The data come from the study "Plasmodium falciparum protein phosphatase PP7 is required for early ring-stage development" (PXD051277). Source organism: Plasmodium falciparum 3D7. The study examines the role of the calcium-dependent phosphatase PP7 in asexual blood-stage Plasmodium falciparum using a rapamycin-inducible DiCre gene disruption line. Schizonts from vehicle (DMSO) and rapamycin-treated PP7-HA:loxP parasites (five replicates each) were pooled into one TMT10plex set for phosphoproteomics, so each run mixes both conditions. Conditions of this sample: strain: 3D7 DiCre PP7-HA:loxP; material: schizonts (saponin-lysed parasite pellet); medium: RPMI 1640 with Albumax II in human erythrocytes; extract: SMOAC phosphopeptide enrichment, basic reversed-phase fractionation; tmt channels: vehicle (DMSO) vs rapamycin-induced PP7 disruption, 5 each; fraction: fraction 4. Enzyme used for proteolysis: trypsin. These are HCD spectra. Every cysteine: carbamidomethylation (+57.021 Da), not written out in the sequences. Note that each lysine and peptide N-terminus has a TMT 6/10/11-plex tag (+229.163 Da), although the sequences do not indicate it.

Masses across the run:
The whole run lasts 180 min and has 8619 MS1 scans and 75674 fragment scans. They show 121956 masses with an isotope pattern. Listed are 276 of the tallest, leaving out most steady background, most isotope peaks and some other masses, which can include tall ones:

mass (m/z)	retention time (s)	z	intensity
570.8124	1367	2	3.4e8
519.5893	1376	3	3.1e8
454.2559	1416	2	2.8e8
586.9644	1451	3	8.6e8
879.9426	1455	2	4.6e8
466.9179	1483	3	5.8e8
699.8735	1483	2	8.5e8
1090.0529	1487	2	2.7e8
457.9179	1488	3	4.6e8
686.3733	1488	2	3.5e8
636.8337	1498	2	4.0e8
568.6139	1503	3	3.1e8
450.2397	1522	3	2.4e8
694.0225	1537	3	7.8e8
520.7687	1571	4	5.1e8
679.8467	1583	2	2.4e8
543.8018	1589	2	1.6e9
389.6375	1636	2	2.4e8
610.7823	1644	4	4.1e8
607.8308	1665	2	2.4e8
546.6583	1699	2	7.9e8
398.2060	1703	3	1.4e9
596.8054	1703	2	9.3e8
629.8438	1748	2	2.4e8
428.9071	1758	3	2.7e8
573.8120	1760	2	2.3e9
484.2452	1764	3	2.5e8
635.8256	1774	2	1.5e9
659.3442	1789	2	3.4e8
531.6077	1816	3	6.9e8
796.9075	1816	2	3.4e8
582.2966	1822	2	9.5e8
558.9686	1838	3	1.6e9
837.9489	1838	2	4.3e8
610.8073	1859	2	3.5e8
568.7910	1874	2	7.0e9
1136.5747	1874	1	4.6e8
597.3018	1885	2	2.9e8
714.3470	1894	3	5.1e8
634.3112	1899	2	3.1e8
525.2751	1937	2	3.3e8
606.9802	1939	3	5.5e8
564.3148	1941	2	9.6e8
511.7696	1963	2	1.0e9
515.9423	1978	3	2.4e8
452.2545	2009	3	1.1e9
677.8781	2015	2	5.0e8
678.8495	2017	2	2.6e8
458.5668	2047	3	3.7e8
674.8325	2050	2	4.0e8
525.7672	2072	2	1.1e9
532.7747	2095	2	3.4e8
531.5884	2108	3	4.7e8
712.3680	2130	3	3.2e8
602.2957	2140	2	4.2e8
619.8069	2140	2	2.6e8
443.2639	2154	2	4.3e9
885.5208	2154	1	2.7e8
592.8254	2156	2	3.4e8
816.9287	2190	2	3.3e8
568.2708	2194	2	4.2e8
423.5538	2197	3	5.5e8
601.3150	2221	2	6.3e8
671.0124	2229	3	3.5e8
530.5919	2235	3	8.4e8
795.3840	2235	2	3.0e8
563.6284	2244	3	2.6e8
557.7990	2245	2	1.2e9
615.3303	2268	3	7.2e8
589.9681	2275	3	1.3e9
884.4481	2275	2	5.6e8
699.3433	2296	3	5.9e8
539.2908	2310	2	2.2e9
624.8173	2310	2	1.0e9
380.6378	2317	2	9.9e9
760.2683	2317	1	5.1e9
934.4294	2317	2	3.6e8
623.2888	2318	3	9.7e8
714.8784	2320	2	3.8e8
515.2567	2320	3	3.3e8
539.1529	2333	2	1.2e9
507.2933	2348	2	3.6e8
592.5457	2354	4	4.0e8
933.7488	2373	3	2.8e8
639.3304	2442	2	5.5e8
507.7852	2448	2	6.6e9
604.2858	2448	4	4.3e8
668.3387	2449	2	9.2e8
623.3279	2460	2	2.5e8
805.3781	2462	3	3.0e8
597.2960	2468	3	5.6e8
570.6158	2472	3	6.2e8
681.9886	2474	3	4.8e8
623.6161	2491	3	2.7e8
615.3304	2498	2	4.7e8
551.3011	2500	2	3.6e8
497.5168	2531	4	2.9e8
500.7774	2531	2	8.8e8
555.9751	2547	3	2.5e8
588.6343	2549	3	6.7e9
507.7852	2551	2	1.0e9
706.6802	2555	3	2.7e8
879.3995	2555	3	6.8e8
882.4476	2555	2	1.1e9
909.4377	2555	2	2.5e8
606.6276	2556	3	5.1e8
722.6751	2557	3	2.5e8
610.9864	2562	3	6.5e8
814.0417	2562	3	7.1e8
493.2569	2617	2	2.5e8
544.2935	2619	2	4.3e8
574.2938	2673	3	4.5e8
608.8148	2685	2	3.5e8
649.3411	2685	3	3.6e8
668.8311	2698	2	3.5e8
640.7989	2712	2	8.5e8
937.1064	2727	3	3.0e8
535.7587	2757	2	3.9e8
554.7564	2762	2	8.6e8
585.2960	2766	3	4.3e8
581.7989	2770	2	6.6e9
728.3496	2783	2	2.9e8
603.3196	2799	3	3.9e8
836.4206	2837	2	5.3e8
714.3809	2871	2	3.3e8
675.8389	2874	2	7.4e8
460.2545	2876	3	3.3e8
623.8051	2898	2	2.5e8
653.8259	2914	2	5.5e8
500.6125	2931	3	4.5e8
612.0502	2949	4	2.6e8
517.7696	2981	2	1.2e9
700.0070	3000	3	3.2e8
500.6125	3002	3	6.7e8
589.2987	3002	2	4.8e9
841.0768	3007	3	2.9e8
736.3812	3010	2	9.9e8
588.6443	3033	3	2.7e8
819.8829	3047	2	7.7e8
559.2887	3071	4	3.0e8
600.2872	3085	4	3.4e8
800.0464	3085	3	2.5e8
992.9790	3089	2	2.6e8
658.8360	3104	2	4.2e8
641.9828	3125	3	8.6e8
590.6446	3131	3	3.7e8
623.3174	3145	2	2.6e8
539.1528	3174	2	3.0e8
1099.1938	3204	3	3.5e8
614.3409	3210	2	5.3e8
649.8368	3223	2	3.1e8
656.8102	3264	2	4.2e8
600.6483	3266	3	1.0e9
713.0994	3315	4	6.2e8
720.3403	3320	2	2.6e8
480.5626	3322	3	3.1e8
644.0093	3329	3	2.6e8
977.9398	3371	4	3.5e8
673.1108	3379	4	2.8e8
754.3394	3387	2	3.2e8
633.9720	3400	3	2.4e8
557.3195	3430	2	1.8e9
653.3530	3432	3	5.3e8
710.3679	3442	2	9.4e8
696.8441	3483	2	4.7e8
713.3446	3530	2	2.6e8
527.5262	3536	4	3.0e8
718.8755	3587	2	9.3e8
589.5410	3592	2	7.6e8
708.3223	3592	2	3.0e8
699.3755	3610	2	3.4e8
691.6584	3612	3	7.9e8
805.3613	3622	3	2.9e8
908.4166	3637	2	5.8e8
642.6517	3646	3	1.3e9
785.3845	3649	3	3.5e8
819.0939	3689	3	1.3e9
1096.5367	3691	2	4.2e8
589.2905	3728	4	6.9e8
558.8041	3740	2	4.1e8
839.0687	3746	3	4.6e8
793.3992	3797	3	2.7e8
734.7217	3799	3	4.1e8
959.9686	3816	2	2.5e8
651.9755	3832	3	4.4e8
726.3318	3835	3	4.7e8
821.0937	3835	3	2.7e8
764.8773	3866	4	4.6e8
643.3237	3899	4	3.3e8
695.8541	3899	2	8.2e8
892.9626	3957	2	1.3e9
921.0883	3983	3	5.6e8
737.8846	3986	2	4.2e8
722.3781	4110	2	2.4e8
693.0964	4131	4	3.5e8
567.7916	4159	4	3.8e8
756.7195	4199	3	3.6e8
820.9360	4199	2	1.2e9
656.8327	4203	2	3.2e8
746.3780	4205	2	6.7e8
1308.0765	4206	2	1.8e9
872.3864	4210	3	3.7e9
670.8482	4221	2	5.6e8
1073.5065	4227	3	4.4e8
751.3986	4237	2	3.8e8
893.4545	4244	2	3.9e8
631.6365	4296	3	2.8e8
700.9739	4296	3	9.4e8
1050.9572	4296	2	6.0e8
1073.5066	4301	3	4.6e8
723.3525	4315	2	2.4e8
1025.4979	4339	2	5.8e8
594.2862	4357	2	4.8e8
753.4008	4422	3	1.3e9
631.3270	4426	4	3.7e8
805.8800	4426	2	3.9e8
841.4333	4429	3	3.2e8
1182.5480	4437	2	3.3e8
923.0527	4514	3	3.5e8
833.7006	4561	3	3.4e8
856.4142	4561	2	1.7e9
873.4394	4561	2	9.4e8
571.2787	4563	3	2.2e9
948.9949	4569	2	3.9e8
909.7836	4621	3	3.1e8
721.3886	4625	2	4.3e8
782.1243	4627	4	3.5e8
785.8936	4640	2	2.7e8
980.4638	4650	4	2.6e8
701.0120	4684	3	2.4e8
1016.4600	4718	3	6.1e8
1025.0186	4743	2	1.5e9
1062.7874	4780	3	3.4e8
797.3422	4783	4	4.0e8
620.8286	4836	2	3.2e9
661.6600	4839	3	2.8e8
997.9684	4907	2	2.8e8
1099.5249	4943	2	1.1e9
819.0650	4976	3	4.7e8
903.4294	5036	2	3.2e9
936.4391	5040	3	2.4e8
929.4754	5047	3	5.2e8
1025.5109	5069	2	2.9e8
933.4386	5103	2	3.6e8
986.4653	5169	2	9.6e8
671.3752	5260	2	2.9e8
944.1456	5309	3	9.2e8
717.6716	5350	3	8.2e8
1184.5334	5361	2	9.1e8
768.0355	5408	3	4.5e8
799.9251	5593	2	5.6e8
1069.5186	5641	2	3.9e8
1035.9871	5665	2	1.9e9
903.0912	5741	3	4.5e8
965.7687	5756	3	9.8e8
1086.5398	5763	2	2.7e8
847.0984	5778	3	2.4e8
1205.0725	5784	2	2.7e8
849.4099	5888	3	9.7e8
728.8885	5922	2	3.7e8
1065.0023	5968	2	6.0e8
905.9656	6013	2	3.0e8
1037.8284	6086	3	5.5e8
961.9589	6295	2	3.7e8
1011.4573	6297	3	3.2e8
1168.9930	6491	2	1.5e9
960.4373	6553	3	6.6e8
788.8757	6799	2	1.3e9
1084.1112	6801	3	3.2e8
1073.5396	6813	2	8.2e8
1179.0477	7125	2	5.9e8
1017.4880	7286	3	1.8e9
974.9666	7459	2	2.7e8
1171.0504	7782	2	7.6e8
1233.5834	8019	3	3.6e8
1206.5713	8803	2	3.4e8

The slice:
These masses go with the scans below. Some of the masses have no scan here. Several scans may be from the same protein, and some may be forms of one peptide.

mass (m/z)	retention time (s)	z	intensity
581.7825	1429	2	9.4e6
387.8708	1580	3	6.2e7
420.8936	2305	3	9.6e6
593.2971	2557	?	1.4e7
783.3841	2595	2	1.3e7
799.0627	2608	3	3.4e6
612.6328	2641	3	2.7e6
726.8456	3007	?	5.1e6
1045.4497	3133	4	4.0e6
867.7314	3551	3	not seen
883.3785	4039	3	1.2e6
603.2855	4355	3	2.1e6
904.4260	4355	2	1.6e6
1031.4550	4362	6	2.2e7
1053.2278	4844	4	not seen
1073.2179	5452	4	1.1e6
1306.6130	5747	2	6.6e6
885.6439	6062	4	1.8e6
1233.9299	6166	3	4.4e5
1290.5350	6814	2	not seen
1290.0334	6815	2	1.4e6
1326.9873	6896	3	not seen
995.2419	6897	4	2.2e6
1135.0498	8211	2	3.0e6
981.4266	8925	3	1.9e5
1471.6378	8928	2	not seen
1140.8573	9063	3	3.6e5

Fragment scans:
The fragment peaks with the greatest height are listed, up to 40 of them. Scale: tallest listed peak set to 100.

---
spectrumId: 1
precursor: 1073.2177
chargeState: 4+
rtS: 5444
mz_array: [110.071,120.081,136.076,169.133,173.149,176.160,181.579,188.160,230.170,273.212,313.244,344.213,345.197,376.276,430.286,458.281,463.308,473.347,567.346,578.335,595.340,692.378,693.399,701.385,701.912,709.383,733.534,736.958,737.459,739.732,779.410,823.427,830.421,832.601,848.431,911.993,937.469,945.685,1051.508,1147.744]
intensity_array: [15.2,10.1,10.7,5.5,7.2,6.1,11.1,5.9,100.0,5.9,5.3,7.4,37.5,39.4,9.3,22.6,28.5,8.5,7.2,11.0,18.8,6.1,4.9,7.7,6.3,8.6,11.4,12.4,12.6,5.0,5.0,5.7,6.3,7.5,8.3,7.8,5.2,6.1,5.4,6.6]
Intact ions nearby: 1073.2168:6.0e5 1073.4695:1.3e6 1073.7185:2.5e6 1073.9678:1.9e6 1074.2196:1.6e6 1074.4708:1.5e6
Identified fragments: intact tag at 230.17; y1 at 376.28; b1 at 345.20; b2 at 458.28; b3 at 595.34; imm. H at 110.07; y9^2+ iso1 at 737.46; y9^2+ at 736.96; y2 at 733.53; imm. Y at 136.08; a2 at 430.29; b4 at 709.38; y4^2+ at 473.35; y3 at 832.60; a3 at 567.35; y6 at 1147.74; y4 at 945.69; b5 at 823.43; b7 at 1051.51; b6 at 937.47
Leading candidate: DIHNNNNS(+79.97)S(+79.97)DNNDDEYQSANS(+79.97)PVESDIVKK 25%; DIHNNNNS(+79.97)SDNNDDEYQS(+79.97)ANS(+79.97)PVESDIVKK 15%; DIHNNNNSS(+79.97)DNNDDEYQS(+79.97)ANS(+79.97)PVESDIVKK 15%; DIHNNNNS(+79.97)SDNNDDEY(+79.97)QSANS(+79.97)PVESDIVKK 10%
The fragments leave the site open.
Protein: Kinesin-8, putative (PF3D7_0319400, O97277), if the peptide is right

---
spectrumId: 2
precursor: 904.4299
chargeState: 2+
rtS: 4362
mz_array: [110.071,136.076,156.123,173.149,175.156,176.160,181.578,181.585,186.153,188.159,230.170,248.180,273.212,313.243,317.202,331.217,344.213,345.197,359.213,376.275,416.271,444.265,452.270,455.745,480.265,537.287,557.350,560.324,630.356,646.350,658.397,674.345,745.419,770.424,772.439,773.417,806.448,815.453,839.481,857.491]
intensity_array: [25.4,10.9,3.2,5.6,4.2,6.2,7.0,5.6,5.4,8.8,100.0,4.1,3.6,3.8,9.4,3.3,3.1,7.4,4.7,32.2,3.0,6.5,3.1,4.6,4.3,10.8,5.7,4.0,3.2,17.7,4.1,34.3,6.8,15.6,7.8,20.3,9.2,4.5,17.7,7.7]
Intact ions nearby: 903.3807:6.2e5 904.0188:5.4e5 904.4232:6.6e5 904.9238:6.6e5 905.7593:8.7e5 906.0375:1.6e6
Identified fragments: intact tag at 230.17; b4 at 674.35; y1 at 376.28; imm. H at 110.07; b5 at 773.42; a4 at 646.35; imm. Y at 136.08; b3 at 537.29; b1 at 317.20; a5 at 745.42; b2 at 480.27; y3-H3PO4 at 560.32; a2 at 452.27
Leading candidate: SYGHVPS(+79.97)IS(+79.97)DK 90%
Protein: Uncharacterized protein (PF3D7_1136700.1, Q8IHZ7)

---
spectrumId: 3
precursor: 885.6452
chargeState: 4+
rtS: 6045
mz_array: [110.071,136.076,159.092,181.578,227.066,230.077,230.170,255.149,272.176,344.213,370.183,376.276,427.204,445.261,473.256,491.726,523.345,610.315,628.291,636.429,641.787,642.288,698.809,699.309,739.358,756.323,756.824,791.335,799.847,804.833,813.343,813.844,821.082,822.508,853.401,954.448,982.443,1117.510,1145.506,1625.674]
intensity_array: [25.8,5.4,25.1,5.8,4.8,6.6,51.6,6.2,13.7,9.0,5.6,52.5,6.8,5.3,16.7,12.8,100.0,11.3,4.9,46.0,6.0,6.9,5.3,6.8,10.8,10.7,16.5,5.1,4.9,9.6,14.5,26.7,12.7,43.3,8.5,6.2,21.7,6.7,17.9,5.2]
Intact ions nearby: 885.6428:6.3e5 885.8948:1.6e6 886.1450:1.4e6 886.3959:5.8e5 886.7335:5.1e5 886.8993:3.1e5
Identified fragments: y2 at 523.35; y1 at 376.28; intact tag at 230.17; y3 at 636.43; y4 at 822.51; b11^2+ iso1 at 813.84; imm. H at 110.07; imm. W at 159.09; b6 at 982.44; b7 at 1145.51; b2 at 473.26; b10^2+ iso1 at 756.82; b11^2+ at 813.34; b6^2+ at 491.73; b3 at 610.32; b4 at 739.36; b10^2+ at 756.32; b11-NH3^2+ at 804.83; b1 at 344.21; b5 at 853.40; b8^2+ iso1 at 642.29; b5^2+ at 427.20; b9^2+ iso1 at 699.31; a7 at 1117.51; internal ND at 230.08; a6 at 954.45; b8^2+ at 641.79; b4^2+ at 370.18; imm. Y at 136.08; a2 at 445.26; b9^2+ at 698.81; b11 at 1625.67; y23^4+ at 799.85
Leading candidate: NEHENEYHNDNPS(+79.97)EENDNNIWIFK 99%
Protein: DNA/RNA-binding protein KIN17, putative (PF3D7_1467500, Q8IKG2)

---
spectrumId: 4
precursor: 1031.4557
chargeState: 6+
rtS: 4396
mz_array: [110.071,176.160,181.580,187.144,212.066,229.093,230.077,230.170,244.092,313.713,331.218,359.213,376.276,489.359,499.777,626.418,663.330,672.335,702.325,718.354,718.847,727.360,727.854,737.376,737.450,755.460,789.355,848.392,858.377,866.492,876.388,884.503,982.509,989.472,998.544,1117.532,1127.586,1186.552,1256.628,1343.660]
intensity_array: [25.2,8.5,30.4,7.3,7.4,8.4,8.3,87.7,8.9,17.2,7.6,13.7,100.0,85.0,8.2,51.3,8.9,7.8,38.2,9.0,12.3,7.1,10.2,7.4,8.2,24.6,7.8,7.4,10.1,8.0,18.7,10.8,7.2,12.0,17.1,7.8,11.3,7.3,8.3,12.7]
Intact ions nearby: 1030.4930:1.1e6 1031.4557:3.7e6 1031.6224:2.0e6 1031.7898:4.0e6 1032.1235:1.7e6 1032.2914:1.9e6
Identified fragments: none made
Leading candidate: unassigned

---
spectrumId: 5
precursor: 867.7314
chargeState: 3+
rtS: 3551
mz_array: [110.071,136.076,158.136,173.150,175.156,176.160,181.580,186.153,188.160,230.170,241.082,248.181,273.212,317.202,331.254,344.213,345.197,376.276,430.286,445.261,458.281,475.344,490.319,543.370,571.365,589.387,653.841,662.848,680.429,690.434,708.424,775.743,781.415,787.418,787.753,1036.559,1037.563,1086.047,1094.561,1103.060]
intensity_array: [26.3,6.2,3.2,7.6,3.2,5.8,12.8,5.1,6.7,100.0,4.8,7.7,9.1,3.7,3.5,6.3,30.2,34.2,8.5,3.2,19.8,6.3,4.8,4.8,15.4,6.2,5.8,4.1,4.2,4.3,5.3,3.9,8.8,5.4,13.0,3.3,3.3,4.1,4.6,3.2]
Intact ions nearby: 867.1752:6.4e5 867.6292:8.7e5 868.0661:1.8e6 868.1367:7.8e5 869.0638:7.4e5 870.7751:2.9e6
Identified fragments: intact tag at 230.17; y1 at 376.28; b1 at 345.20; imm. H at 110.07; b2 at 458.28; b3 at 571.37; a2 at 430.29; y2 at 475.34; imm. Y at 136.08; y3 at 589.39; b4 at 708.42; a3 at 543.37; y4 at 690.43; a4 at 680.43; a1 at 317.20; y7-H3PO4 iso1 at 1037.56; y7-H3PO4 at 1036.56
Leading candidate: DLIHSSM(+15.99)RS(+79.97)DYS(+79.97)NTNVK 20%; DLIHS(+79.97)SM(+15.99)RSDYS(+79.97)NTNVK 15%; DLIHSS(+79.97)M(+15.99)RSDYS(+79.97)NTNVK 15%; DLIHS(+79.97)SM(+15.99)RS(+79.97)DYSNTNVK 10%
The fragments leave the site open.
Protein: Uncharacterized protein (PF3D7_0827300, Q8IBA5), if the peptide is right

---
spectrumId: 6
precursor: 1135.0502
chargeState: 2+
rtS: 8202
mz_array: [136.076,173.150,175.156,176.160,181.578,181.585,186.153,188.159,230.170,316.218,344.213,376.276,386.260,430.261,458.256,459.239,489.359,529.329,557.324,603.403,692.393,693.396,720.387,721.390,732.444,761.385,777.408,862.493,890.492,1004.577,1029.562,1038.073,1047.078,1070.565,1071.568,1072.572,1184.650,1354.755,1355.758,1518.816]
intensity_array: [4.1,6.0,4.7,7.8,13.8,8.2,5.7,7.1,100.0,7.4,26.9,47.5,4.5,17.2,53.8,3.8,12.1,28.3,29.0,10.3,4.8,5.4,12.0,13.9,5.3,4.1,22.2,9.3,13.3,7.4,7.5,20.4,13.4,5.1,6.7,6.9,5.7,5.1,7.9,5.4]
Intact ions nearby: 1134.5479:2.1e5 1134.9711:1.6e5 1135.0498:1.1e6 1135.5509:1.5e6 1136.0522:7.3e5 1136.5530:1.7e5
Identified fragments: intact tag at 230.17; b2 at 458.26; y1 at 376.28; b3 at 557.32; a3 at 529.33; b1 at 344.21; b5 at 777.41; a2 at 430.26; b6 at 890.49; y2 at 489.36; b4 at 720.39; y3 at 603.40; a6 at 862.49; a1 at 316.22; y4 at 732.44; a4 at 692.39; imm. Y at 136.08
Leading candidate: NNVYGLLS(+79.97)S(+79.97)AEENIK 99%
Protein: Development protein (PF3D7_1369200, A0A5K1K8M3)

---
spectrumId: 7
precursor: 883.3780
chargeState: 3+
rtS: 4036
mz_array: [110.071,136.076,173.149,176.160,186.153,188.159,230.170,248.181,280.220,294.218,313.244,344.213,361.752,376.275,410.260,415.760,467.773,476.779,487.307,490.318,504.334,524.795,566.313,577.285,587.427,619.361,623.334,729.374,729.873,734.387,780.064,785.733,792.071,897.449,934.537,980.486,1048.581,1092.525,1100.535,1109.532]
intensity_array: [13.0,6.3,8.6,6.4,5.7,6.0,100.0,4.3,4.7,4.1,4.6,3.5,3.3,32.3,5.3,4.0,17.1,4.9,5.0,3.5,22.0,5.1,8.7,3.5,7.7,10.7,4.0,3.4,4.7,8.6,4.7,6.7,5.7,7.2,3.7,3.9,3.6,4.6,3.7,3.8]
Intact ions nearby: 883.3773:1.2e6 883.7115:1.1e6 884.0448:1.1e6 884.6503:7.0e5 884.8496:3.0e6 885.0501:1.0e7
Identified fragments: intact tag at 230.17; y1 at 376.28; y2 at 504.33; b4-H3PO4^2+ at 467.77; y3 at 619.36; y4 at 734.39; b1 at 587.43; y5 at 897.45; imm. Y at 136.08; b3-H3PO4^2+ at 410.26; b5-H3PO4^2+ at 524.80; y2-NH3 at 487.31; b1^2+ at 294.22; y6-H3PO4 at 980.49; y7-H3PO4 at 1109.53; b4-H3PO4 at 934.54; b5-H3PO4 at 1048.58
Leading candidate: KYS(+79.97)DNT(+79.97)NET(+79.97)YDDQK 90%
Protein: Uncharacterized protein PF3D7_0210200 (PF3D7_0210200, O96185)

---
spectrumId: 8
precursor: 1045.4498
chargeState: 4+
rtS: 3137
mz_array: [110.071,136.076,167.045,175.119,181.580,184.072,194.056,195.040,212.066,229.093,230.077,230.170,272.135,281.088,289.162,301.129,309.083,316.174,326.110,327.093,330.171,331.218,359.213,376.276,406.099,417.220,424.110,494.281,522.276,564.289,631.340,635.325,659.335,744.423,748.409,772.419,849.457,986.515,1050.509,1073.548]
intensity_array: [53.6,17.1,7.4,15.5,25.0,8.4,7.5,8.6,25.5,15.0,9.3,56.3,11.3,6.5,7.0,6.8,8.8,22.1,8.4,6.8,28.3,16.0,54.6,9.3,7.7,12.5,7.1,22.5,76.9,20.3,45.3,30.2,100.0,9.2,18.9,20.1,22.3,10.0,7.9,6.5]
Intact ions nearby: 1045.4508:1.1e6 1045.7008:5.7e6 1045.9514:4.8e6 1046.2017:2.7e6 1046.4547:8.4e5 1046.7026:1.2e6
Identified fragments: b3 at 659.34; b2 at 522.28; intact tag at 230.17; b1 at 359.21; imm. H at 110.07; a3 at 631.34; y5 at 635.33; b3^2+ at 330.17; a2 at 494.28; y7 at 849.46; y4 at 564.29; b4 at 772.42; y6 at 748.41; imm. Y at 136.08; a1 at 331.22; y1 at 175.12; internal NN at 229.09; y3 at 417.22; y2-NH3 at 272.14; y8 at 986.52; internal DN at 230.08; a4 at 744.42; b6 at 1050.51; y2 at 289.16; internal YH at 301.13; y9 at 1073.55
Leading candidate: EYHIYDNNNNNDNNNDNNNDNNNNSHTLAFQNR 90%
Protein: Uncharacterized protein PF3D7_0210200 (PF3D7_0210200, O96185)

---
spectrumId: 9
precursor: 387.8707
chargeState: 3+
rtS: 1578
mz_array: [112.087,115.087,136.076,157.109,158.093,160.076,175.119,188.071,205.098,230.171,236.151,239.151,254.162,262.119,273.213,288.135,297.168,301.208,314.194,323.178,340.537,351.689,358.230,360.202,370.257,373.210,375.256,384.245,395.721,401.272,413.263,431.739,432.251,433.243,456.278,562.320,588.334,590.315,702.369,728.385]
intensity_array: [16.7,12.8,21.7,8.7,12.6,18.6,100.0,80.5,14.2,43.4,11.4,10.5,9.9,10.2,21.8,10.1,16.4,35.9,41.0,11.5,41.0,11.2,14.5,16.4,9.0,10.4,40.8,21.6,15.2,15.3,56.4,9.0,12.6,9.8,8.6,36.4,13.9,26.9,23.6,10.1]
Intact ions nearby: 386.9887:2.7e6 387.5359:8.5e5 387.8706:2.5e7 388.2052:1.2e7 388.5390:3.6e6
Identified fragments: y1 at 175.12; y3-NH3 at 413.26; intact tag at 230.17; y2-NH3 at 314.19; b1 at 301.21; a1 at 273.21; imm. Y at 136.08; b2-H3PO4 at 384.25; imm. R-NH3 at 112.09; y1-NH3 at 158.09; y1-H2O at 157.11
Leading candidate: AT(+79.97)SYVRR 50%; ATS(+79.97)YVRR 30%; ATSY(+79.97)VRR 10%
The fragments leave the site open.
Protein: Cation/H+ antiporter (PF3D7_0603500, C6KSN3)

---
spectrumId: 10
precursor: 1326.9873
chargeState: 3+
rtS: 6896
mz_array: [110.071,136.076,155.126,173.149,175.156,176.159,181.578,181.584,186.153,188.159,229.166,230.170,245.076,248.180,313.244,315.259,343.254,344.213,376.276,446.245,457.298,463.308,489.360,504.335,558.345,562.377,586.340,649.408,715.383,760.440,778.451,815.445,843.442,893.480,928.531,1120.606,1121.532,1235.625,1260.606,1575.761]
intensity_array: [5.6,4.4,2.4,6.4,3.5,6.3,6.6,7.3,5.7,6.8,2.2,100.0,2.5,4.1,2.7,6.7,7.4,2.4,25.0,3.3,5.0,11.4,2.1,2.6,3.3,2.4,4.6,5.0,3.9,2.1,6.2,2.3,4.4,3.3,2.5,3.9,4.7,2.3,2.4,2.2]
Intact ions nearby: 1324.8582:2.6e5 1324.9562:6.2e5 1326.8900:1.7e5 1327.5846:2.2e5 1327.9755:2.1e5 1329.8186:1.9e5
Identified fragments: intact tag at 230.17; y1 at 376.28; y2 at 463.31; b1 at 343.25; a1 at 315.26; y5 at 778.45; b2 at 457.30; y4 at 649.41; b7 at 1121.53; b3 at 586.34; b5 at 843.44; imm. Y at 136.08; b4 at 715.38; y8 at 1120.61; y6 at 893.48; a3 at 558.35; y3 at 562.38; b8-NH3 at 1260.61; y9 at 1235.63; a5 at 815.45; y5-H2O at 760.44
Leading candidate: INEEQYDRLS(+79.97)DEEINDKLDNLDESVSK as its M+1 isotope 95%
Protein: Plasmodium RESA N-terminal domain-containing protein (PF3D7_0219700, O96272)

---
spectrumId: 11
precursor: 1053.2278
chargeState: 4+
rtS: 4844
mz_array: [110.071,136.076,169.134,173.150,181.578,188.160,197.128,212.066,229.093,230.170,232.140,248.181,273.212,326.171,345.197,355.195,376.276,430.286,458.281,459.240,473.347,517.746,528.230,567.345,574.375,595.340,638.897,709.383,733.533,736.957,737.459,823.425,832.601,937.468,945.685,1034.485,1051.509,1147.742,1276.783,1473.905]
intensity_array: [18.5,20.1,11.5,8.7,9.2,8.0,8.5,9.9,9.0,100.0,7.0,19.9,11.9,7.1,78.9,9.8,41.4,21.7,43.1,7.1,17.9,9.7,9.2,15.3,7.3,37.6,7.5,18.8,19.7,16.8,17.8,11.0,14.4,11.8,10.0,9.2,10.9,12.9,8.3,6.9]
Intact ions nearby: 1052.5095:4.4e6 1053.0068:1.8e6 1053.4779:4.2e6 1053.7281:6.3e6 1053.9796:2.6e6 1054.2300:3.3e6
Identified fragments: intact tag at 230.17; b1 at 345.20; b2 at 458.28; y1 at 376.28; b3 at 595.34; a2 at 430.29; imm. Y at 136.08; y2 at 733.53; b4 at 709.38; imm. H at 110.07; y4^2+ at 473.35; y9^2+ iso1 at 737.46; y9^2+ at 736.96; a3 at 567.35; y3 at 832.60; y6 at 1147.74; b6 at 937.47; internal PV-CO at 169.13; b5 at 823.43; b7 at 1051.51; y4 at 945.69; b4^2+ at 355.20; b7-NH3^2+ at 517.75; internal PVESD at 528.23; b7-NH3 at 1034.49; internal NN at 229.09; internal PV at 197.13; y7 at 1276.78; y7^2+ at 638.90; y6^2+ at 574.38; internal PVE at 326.17
Leading candidate: DIHNNNNSS(+79.97)DNNDDEYQSANS(+79.97)PVESDIVKK 30%; DIHNNNNS(+79.97)SDNNDDEYQSANS(+79.97)PVESDIVKK 20%; DIHNNNNS(+79.97)S(+79.97)DNNDDEYQSANSPVESDIVKK 10%; DIHNNNNSS(+79.97)DNNDDEYQS(+79.97)ANSPVESDIVKK 5%
The fragments leave the site open.
Protein: Kinesin-8, putative (PF3D7_0319400, O97277), if the peptide is right

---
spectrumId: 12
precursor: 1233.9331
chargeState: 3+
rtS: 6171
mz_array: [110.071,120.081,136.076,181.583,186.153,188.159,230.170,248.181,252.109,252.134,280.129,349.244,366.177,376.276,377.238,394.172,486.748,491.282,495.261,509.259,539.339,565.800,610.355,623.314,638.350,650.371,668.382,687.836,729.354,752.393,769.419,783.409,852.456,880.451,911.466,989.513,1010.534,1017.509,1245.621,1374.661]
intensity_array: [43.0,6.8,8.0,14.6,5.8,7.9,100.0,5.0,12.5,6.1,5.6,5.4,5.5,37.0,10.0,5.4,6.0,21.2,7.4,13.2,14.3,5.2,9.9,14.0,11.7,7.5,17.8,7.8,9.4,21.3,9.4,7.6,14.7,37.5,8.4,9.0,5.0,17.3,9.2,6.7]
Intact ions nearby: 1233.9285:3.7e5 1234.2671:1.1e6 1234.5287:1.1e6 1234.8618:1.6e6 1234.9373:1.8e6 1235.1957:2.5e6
Identified fragments: none made
Leading candidate: unidentified

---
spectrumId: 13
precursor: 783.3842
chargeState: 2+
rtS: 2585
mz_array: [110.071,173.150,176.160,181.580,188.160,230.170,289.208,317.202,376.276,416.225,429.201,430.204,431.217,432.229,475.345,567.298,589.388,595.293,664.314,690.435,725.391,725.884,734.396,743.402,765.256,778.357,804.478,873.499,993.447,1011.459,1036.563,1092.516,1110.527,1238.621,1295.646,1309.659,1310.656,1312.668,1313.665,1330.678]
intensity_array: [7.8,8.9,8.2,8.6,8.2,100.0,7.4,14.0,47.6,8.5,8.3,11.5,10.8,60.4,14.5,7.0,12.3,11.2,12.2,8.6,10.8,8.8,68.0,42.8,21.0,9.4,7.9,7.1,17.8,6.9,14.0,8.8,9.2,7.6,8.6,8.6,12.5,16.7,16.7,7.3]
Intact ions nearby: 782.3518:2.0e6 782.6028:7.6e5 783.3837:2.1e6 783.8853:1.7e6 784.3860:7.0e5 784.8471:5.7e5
Identified fragments: intact tag at 230.17; parent-H3PO4^2+ at 734.40; b2 at 432.23; y1 at 376.28; b7-H3PO4 at 993.45; y2 at 475.35; b1 at 317.20; y7-H3PO4 at 1036.56; y3 at 589.39; b4-H3PO4 at 664.31; b3 at 595.29; b5-H3PO4 at 778.36; b8-H3PO4 at 1092.52; y4 at 690.44; y5 at 804.48; a1 at 289.21; y6-H3PO4 at 873.50; a3 at 567.30
Leading candidate: SDYS(+79.97)NTNVK 99%
Protein: Uncharacterized protein (PF3D7_0827300, Q8IBA5)

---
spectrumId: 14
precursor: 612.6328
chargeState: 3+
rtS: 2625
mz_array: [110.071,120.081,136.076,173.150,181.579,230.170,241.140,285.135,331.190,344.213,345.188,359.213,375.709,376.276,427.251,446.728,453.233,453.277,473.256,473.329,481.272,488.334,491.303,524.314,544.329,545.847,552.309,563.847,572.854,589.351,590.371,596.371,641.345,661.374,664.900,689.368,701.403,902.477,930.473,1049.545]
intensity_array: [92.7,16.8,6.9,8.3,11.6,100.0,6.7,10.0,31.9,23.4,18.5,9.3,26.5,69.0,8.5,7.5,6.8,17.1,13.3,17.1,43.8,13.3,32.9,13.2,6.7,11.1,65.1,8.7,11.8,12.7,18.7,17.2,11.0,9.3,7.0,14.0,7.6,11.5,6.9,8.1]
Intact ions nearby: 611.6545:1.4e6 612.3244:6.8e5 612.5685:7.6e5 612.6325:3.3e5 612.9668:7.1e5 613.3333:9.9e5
Identified fragments: intact tag at 230.17; imm. H at 110.07; y1 at 376.28; b3 at 552.31; b2 at 481.27; y2 at 491.30; b1 at 344.21; y3 at 590.37; b4^2+ at 345.19; a2 at 453.28; imm. F at 120.08; b4 at 689.37; a3 at 524.31; y6-H3PO4 at 902.48; internal HF at 285.14; a4 at 661.37; y7-H3PO4 at 1049.55; y4-H2O at 701.40; b6-H3PO4^2+ at 453.23; b2^2+ at 241.14
Leading candidate: NHAHFS(+79.97)NEVDK 99%
Protein: Uncharacterized protein PF3D7_0210200 (PF3D7_0210200, O96185)

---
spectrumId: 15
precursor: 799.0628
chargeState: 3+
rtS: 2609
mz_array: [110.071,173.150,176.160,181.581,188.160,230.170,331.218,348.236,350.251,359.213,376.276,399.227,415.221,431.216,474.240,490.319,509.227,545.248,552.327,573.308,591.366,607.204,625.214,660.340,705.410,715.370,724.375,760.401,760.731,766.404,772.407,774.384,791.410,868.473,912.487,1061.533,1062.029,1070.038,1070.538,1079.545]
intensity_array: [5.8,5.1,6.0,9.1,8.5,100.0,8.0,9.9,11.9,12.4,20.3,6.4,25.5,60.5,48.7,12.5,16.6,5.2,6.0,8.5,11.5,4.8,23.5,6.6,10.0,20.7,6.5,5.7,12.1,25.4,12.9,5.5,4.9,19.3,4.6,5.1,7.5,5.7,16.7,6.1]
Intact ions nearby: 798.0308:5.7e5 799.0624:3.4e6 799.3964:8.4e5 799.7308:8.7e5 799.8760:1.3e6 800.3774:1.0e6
Identified fragments: intact tag at 230.17; b2 at 474.24; parent-H3PO4^3+ at 766.40; b9-H3PO4^2+ at 715.37; y1 at 376.28; y5 at 868.47; y2 at 490.32; b1 at 359.21; y3 at 591.37; y4 at 705.41; b3 at 573.31; a1 at 331.22; b4 at 660.34; b5 at 774.38; y12-H3PO4^2+ at 912.49
Leading candidate: EDVSNKS(+79.97)NDYNTNK 98%
Protein: Kinesin-8, putative (PF3D7_0319400, O97277)

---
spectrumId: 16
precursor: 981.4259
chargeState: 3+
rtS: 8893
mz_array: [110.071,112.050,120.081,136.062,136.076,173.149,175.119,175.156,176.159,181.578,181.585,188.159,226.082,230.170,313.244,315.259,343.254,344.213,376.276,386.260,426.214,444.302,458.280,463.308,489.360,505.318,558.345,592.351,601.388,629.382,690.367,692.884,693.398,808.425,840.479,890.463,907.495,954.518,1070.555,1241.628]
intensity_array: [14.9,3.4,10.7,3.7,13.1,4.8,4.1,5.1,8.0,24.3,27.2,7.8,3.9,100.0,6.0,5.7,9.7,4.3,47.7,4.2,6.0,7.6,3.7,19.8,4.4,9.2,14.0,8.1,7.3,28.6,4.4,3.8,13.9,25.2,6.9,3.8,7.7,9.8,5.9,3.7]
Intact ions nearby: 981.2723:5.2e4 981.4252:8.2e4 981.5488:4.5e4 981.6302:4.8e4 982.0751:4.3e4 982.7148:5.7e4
Identified fragments: intact tag at 230.17; y1 at 376.28; b4 at 629.38; y5 at 808.43; y2 at 463.31; b3 at 558.35; y4 at 693.40; imm. Y at 136.08; imm. F at 120.08; b8 at 954.52; b1 at 343.25; y3 at 592.35; y6 at 907.50; b2 at 444.30; a4 at 601.39; b7 at 840.48; y7 at 1070.56; a1 at 315.26; y6-NH3 at 890.46; y9 at 1241.63
Leading candidate: ITNAPGGNS(+79.97)S(+79.97)VS(+79.97)FGNYVDTESK 95%
Protein: Microtubule-associated protein Jupiter (PF3D7_0203400, Q8I668)

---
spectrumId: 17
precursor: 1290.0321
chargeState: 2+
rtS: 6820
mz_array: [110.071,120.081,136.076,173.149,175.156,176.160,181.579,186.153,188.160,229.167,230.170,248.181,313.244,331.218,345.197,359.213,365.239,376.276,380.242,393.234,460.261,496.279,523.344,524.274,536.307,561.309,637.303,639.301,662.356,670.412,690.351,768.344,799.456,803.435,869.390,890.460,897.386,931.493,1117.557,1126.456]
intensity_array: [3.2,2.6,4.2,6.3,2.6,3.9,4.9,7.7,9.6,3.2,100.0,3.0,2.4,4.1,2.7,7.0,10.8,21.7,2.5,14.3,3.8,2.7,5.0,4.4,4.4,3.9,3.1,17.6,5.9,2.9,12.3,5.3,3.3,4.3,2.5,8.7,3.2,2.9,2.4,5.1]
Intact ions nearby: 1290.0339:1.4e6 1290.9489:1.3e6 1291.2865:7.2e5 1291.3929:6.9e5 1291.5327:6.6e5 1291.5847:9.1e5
Identified fragments: intact tag at 230.17; y1 at 376.28; b3 at 639.30; b1 at 393.23; a1 at 365.24; b4 at 768.34; b7 at 1126.46; y2 at 523.34; b2 at 524.27; imm. Y at 136.08; y4 at 799.46; b5 at 897.39; y3 at 670.41; a2 at 496.28; imm. F at 120.08; a5 at 869.39
Leading candidate: YMDEENDQES(+79.97)DDEFFK 99%
Protein: Uncharacterized protein PF3D7_0210200 (PF3D7_0210200, O96185)

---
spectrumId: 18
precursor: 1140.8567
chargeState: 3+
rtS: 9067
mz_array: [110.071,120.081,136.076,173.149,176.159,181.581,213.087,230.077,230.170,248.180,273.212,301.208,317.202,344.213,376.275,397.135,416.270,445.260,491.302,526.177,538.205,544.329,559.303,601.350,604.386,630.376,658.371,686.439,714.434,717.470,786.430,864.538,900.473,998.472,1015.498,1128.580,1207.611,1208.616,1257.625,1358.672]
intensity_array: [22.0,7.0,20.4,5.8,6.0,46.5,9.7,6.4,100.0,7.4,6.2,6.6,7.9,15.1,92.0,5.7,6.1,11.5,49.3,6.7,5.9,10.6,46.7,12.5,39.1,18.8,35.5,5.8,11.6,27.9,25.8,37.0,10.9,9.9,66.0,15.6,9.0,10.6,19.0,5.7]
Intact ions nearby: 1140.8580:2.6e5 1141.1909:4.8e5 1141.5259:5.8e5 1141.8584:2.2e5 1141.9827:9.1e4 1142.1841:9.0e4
Identified fragments: intact tag at 230.17; y1 at 376.28; b7 at 1015.50; y2 at 491.30; b3 at 559.30; y3 at 604.39; y5 at 864.54; b4 at 658.37; y4 at 717.47; b5 at 786.43; imm. Y at 136.08; b9 at 1257.63; a4 at 630.38; b8 at 1128.58; b1 at 344.21; b2 at 445.26; b6 at 900.47; b7-NH3 at 998.47; imm. F at 120.08; internal ND at 230.08; b10 at 1358.67
Leading candidate: NTNVQNDIETYS(+79.97)NTS(+79.97)EDEIFLIDK 30%; NTNVQNDIETYS(+79.97)NT(+79.97)SEDEIFLIDK 15%; NTNVQNDIETYSNT(+79.97)S(+79.97)EDEIFLIDK 15%; NTNVQNDIETY(+79.97)SNTS(+79.97)EDEIFLIDK 10%
The fragments leave the site open.
Protein: Development protein (PF3D7_1369200, A0A5K1K8M3), if the peptide is right

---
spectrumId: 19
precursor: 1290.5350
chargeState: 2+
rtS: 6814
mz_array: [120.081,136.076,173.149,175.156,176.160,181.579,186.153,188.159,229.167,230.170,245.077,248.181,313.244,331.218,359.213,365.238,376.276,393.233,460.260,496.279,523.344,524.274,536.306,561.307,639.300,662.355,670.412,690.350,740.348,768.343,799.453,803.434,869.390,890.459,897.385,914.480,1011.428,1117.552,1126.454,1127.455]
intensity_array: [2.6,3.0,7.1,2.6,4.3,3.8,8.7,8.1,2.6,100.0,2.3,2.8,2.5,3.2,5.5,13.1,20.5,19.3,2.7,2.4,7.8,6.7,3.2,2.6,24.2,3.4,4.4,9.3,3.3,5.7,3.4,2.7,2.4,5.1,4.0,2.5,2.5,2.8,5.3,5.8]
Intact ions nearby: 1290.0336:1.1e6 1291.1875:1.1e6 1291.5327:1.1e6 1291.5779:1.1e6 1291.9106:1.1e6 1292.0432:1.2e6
Identified fragments: intact tag at 230.17; b3 at 639.30; y1 at 376.28; b1 at 393.23; a1 at 365.24; y2 at 523.34; b2 at 524.27; b7 iso1 at 1127.46; b4 at 768.34; b7 at 1126.45; y3 at 670.41; b5 at 897.39; y4 at 799.45; a4 at 740.35; imm. Y at 136.08; imm. F at 120.08; b6 at 1011.43; y5 at 914.48; a5 at 869.39; a2 at 496.28
Leading candidate: YMDEENDQES(+79.97)DDEFFK as its M+1 isotope 99%
Protein: Uncharacterized protein PF3D7_0210200 (PF3D7_0210200, O96185)

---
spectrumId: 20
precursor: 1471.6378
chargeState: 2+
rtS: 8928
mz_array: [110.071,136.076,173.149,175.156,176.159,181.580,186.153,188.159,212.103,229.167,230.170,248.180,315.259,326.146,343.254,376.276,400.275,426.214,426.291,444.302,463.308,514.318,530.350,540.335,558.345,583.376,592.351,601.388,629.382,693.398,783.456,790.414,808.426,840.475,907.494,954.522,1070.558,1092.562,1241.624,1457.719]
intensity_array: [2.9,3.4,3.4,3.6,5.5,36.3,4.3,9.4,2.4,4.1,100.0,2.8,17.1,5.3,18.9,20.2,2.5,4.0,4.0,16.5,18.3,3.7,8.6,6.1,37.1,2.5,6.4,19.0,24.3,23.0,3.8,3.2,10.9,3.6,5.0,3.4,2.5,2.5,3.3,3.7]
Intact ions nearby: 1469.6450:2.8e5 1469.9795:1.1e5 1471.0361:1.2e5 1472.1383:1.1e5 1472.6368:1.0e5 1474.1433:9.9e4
The same neutral mass as scan 16, at another charge. Recurring here: that scan's y1, y2, y3, y4, y5, y6, y7 and y9.
Identified fragments: intact tag at 230.17; b3 at 558.35; b4 at 629.38; y4 at 693.40; y1 at 376.28; a4 at 601.39; b1 at 343.25; y2 at 463.31; a1 at 315.26; b2 at 444.30; y5 at 808.43; a3 at 530.35; y3 at 592.35; b3-H2O at 540.34; internal PGGN at 326.15; y6 at 907.49; b2-H2O at 426.29; b6 at 783.46; y11-H3PO4 at 1457.72; b7 at 840.48; b8 at 954.52; imm. Y at 136.08; y9 at 1241.62; y5-H2O at 790.41; y7 at 1070.56; internal PGG at 212.10
Leading candidate: ITNAPGGNS(+79.97)S(+79.97)VS(+79.97)FGNYVDTESK 95%
Protein: Microtubule-associated protein Jupiter (PF3D7_0203400, Q8I668)

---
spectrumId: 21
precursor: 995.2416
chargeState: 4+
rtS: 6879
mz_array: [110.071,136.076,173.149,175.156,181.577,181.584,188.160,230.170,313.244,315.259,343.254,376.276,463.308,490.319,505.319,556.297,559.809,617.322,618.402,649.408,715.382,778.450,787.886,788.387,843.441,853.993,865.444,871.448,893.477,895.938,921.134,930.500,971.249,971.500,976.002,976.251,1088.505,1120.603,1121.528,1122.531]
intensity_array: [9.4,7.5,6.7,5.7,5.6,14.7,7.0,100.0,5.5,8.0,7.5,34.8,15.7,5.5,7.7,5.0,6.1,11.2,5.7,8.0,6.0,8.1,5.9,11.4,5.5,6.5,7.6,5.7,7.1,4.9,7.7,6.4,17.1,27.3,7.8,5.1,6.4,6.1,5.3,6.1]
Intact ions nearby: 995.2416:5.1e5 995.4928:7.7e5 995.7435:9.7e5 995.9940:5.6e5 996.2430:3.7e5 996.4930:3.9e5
Identified fragments: intact tag at 230.17; y1 at 376.28; y2 at 463.31; y5 at 778.45; a1 at 315.26; y4 at 649.41; b1 at 343.25; imm. Y at 136.08; y6 at 893.48; y8 at 1120.60; b7 iso1 at 1122.53; b4 at 715.38; b11-H3PO4^2+ at 787.89; b5 at 843.44; b7 at 1121.53
Leading candidate: INEEQYDRLS(+79.97)DEEINDKLDNLDESVSK 90%
Protein: Plasmodium RESA N-terminal domain-containing protein (PF3D7_0219700, O96272)

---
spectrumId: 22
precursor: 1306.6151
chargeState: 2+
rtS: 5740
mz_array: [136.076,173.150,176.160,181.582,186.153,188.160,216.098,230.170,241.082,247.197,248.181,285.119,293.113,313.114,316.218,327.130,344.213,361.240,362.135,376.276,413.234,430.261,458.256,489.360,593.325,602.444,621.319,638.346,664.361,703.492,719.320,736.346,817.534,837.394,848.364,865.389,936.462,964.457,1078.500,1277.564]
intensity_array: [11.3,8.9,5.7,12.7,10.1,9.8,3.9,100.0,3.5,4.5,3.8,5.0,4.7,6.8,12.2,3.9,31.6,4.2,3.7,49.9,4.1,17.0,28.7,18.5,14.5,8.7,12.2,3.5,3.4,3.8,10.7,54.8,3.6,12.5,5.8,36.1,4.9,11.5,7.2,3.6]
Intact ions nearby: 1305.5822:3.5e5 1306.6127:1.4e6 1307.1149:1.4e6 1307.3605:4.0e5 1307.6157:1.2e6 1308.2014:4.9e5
Identified fragments: intact tag at 230.17; b4 at 736.35; y1 at 376.28; b5 at 865.39; b1 at 344.21; b2 at 458.26; y2 at 489.36; a2 at 430.26; a3 at 593.33; a5 at 837.39; a1 at 316.22; b3 at 621.32; b6 at 964.46; imm. Y at 136.08; b4-NH3 at 719.32; y3 at 602.44; b7 at 1078.50; b5-NH3 at 848.36; a6 at 936.46; internal NT at 216.10; y4 at 703.49; y5 at 817.53
Leading candidate: NNYDEVNSEY(+79.97)EENTLIK 75%; NNYDEVNS(+79.97)EYEENTLIK 20%
The fragments leave the site open.
Protein: CCR4 domain-containing protein 2, putative (PF3D7_1363500, A0A5K1K929)

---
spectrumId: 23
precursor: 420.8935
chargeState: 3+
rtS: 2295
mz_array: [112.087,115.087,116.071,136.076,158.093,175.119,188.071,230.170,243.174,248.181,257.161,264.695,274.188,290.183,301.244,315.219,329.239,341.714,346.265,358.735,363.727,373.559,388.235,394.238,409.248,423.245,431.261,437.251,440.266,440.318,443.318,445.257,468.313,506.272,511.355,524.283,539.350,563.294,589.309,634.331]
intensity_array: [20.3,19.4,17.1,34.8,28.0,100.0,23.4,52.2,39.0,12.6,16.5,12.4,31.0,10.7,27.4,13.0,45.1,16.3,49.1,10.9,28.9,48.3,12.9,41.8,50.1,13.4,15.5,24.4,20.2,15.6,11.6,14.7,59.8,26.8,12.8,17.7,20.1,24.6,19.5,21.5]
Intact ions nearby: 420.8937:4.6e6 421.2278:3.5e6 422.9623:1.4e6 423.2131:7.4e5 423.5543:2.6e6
Identified fragments: y1 at 175.12; b2-NH3 at 468.31; intact tag at 230.17; b1 at 329.24; b2^2+ at 243.17; imm. Y at 136.08; y2 at 274.19; b5-H3PO4^2+ at 363.73; y1-NH3 at 158.09; a1 at 301.24; y4-H2O at 506.27; y3 at 437.25; imm. R-NH3 at 112.09; b3-NH3 at 539.35; y4 at 524.28; y2-NH3 at 257.16; b6-H3PO4^2+ at 445.26; parent-H3PO4^3+ at 388.24
Leading candidate: VRAT(+79.97)SYVR 55%; VRATS(+79.97)YVR 40%
The fragments leave the site open.
Protein: Cation/H+ antiporter (PF3D7_0603500, C6KSN3)

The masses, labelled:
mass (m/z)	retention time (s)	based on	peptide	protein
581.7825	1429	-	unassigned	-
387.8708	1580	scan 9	AT(+79.97)SYVRR (site uncertain)	Cation/H+ antiporter (C6KSN3)
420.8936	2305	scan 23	VRAT(+79.97)SYVR (site uncertain)	Cation/H+ antiporter (C6KSN3)
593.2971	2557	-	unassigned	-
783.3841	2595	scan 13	SDYS(+79.97)NTNVK	Uncharacterized protein (Q8IBA5)
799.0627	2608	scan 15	EDVSNKS(+79.97)NDYNTNK	Kinesin-8, putative (O97277)
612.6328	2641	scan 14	NHAHFS(+79.97)NEVDK	PF3D7_0210200
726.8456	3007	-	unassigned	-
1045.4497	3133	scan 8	EYHIYDNNNNNDNNNDNNNDNNNNSHTLAFQNR	PF3D7_0210200
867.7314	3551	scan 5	DLIHSSM(+15.99)RS(+79.97)DYS(+79.97)NTNVK (only a guess)	Uncharacterized protein (Q8IBA5), if the peptide is right
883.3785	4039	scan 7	KYS(+79.97)DNT(+79.97)NET(+79.97)YDDQK	PF3D7_0210200
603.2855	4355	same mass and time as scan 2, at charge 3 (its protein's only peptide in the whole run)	SYGHVPS(+79.97)IS(+79.97)DK	Uncharacterized protein (Q8IHZ7) (rests on one peptide)
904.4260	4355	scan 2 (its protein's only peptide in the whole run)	SYGHVPS(+79.97)IS(+79.97)DK	Uncharacterized protein (Q8IHZ7) (rests on one peptide)
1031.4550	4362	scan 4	unassigned	-
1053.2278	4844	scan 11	DIHNNNNSS(+79.97)DNNDDEYQSANS(+79.97)PVESDIVKK (only a guess)	Kinesin-8, putative (O97277), if the peptide is right
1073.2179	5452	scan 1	DIHNNNNS(+79.97)S(+79.97)DNNDDEYQSANS(+79.97)PVESDIVKK (only a guess)	Kinesin-8, putative (O97277), if the peptide is right
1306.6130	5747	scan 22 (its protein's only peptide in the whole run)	NNYDEVNSEY(+79.97)EENTLIK (site uncertain)	CCR4 domain-containing protein 2, putative (A0A5K1K929) (rests on one peptide)
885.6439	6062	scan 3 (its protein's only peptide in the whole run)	NEHENEYHNDNPS(+79.97)EENDNNIWIFK	DNA/RNA-binding protein KIN17, putative (Q8IKG2) (rests on one peptide)
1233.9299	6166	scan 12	unassigned	-
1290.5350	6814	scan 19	YMDEENDQES(+79.97)DDEFFK as its M+1 isotope	PF3D7_0210200
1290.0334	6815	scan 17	YMDEENDQES(+79.97)DDEFFK	PF3D7_0210200
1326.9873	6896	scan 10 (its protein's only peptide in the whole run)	INEEQYDRLS(+79.97)DEEINDKLDNLDESVSK as its M+1 isotope	Plasmodium RESA N-terminal domain-containing protein (O96272) (rests on one peptide)
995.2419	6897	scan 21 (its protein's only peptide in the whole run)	INEEQYDRLS(+79.97)DEEINDKLDNLDESVSK	Plasmodium RESA N-terminal domain-containing protein (O96272) (rests on one peptide)
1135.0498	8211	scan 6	NNVYGLLS(+79.97)S(+79.97)AEENIK	Development protein (A0A5K1K8M3)
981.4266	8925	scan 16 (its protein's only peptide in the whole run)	ITNAPGGNS(+79.97)S(+79.97)VS(+79.97)FGNYVDTESK	Microtubule-associated protein Jupiter (Q8I668) (rests on one peptide)
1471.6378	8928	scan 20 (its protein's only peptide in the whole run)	ITNAPGGNS(+79.97)S(+79.97)VS(+79.97)FGNYVDTESK	Microtubule-associated protein Jupiter (Q8I668) (rests on one peptide)
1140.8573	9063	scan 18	NTNVQNDIETYS(+79.97)NTS(+79.97)EDEIFLIDK (only a guess)	Development protein (A0A5K1K8M3), if the peptide is right

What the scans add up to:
- Scans 7, 8, 14, 17 and 19: 4 peptides of Uncharacterized protein PF3D7_0210200 (PF3D7_0210200, O96185). These scans cover residues 9-24, 592-602, 1875-1888 and 2411-2443 of its 2588 residues.
- Scans 9 and 23: 2 peptides of Cation/H+ antiporter (PF3D7_0603500, C6KSN3). These scans cover residues 6-14 of its 441 residues.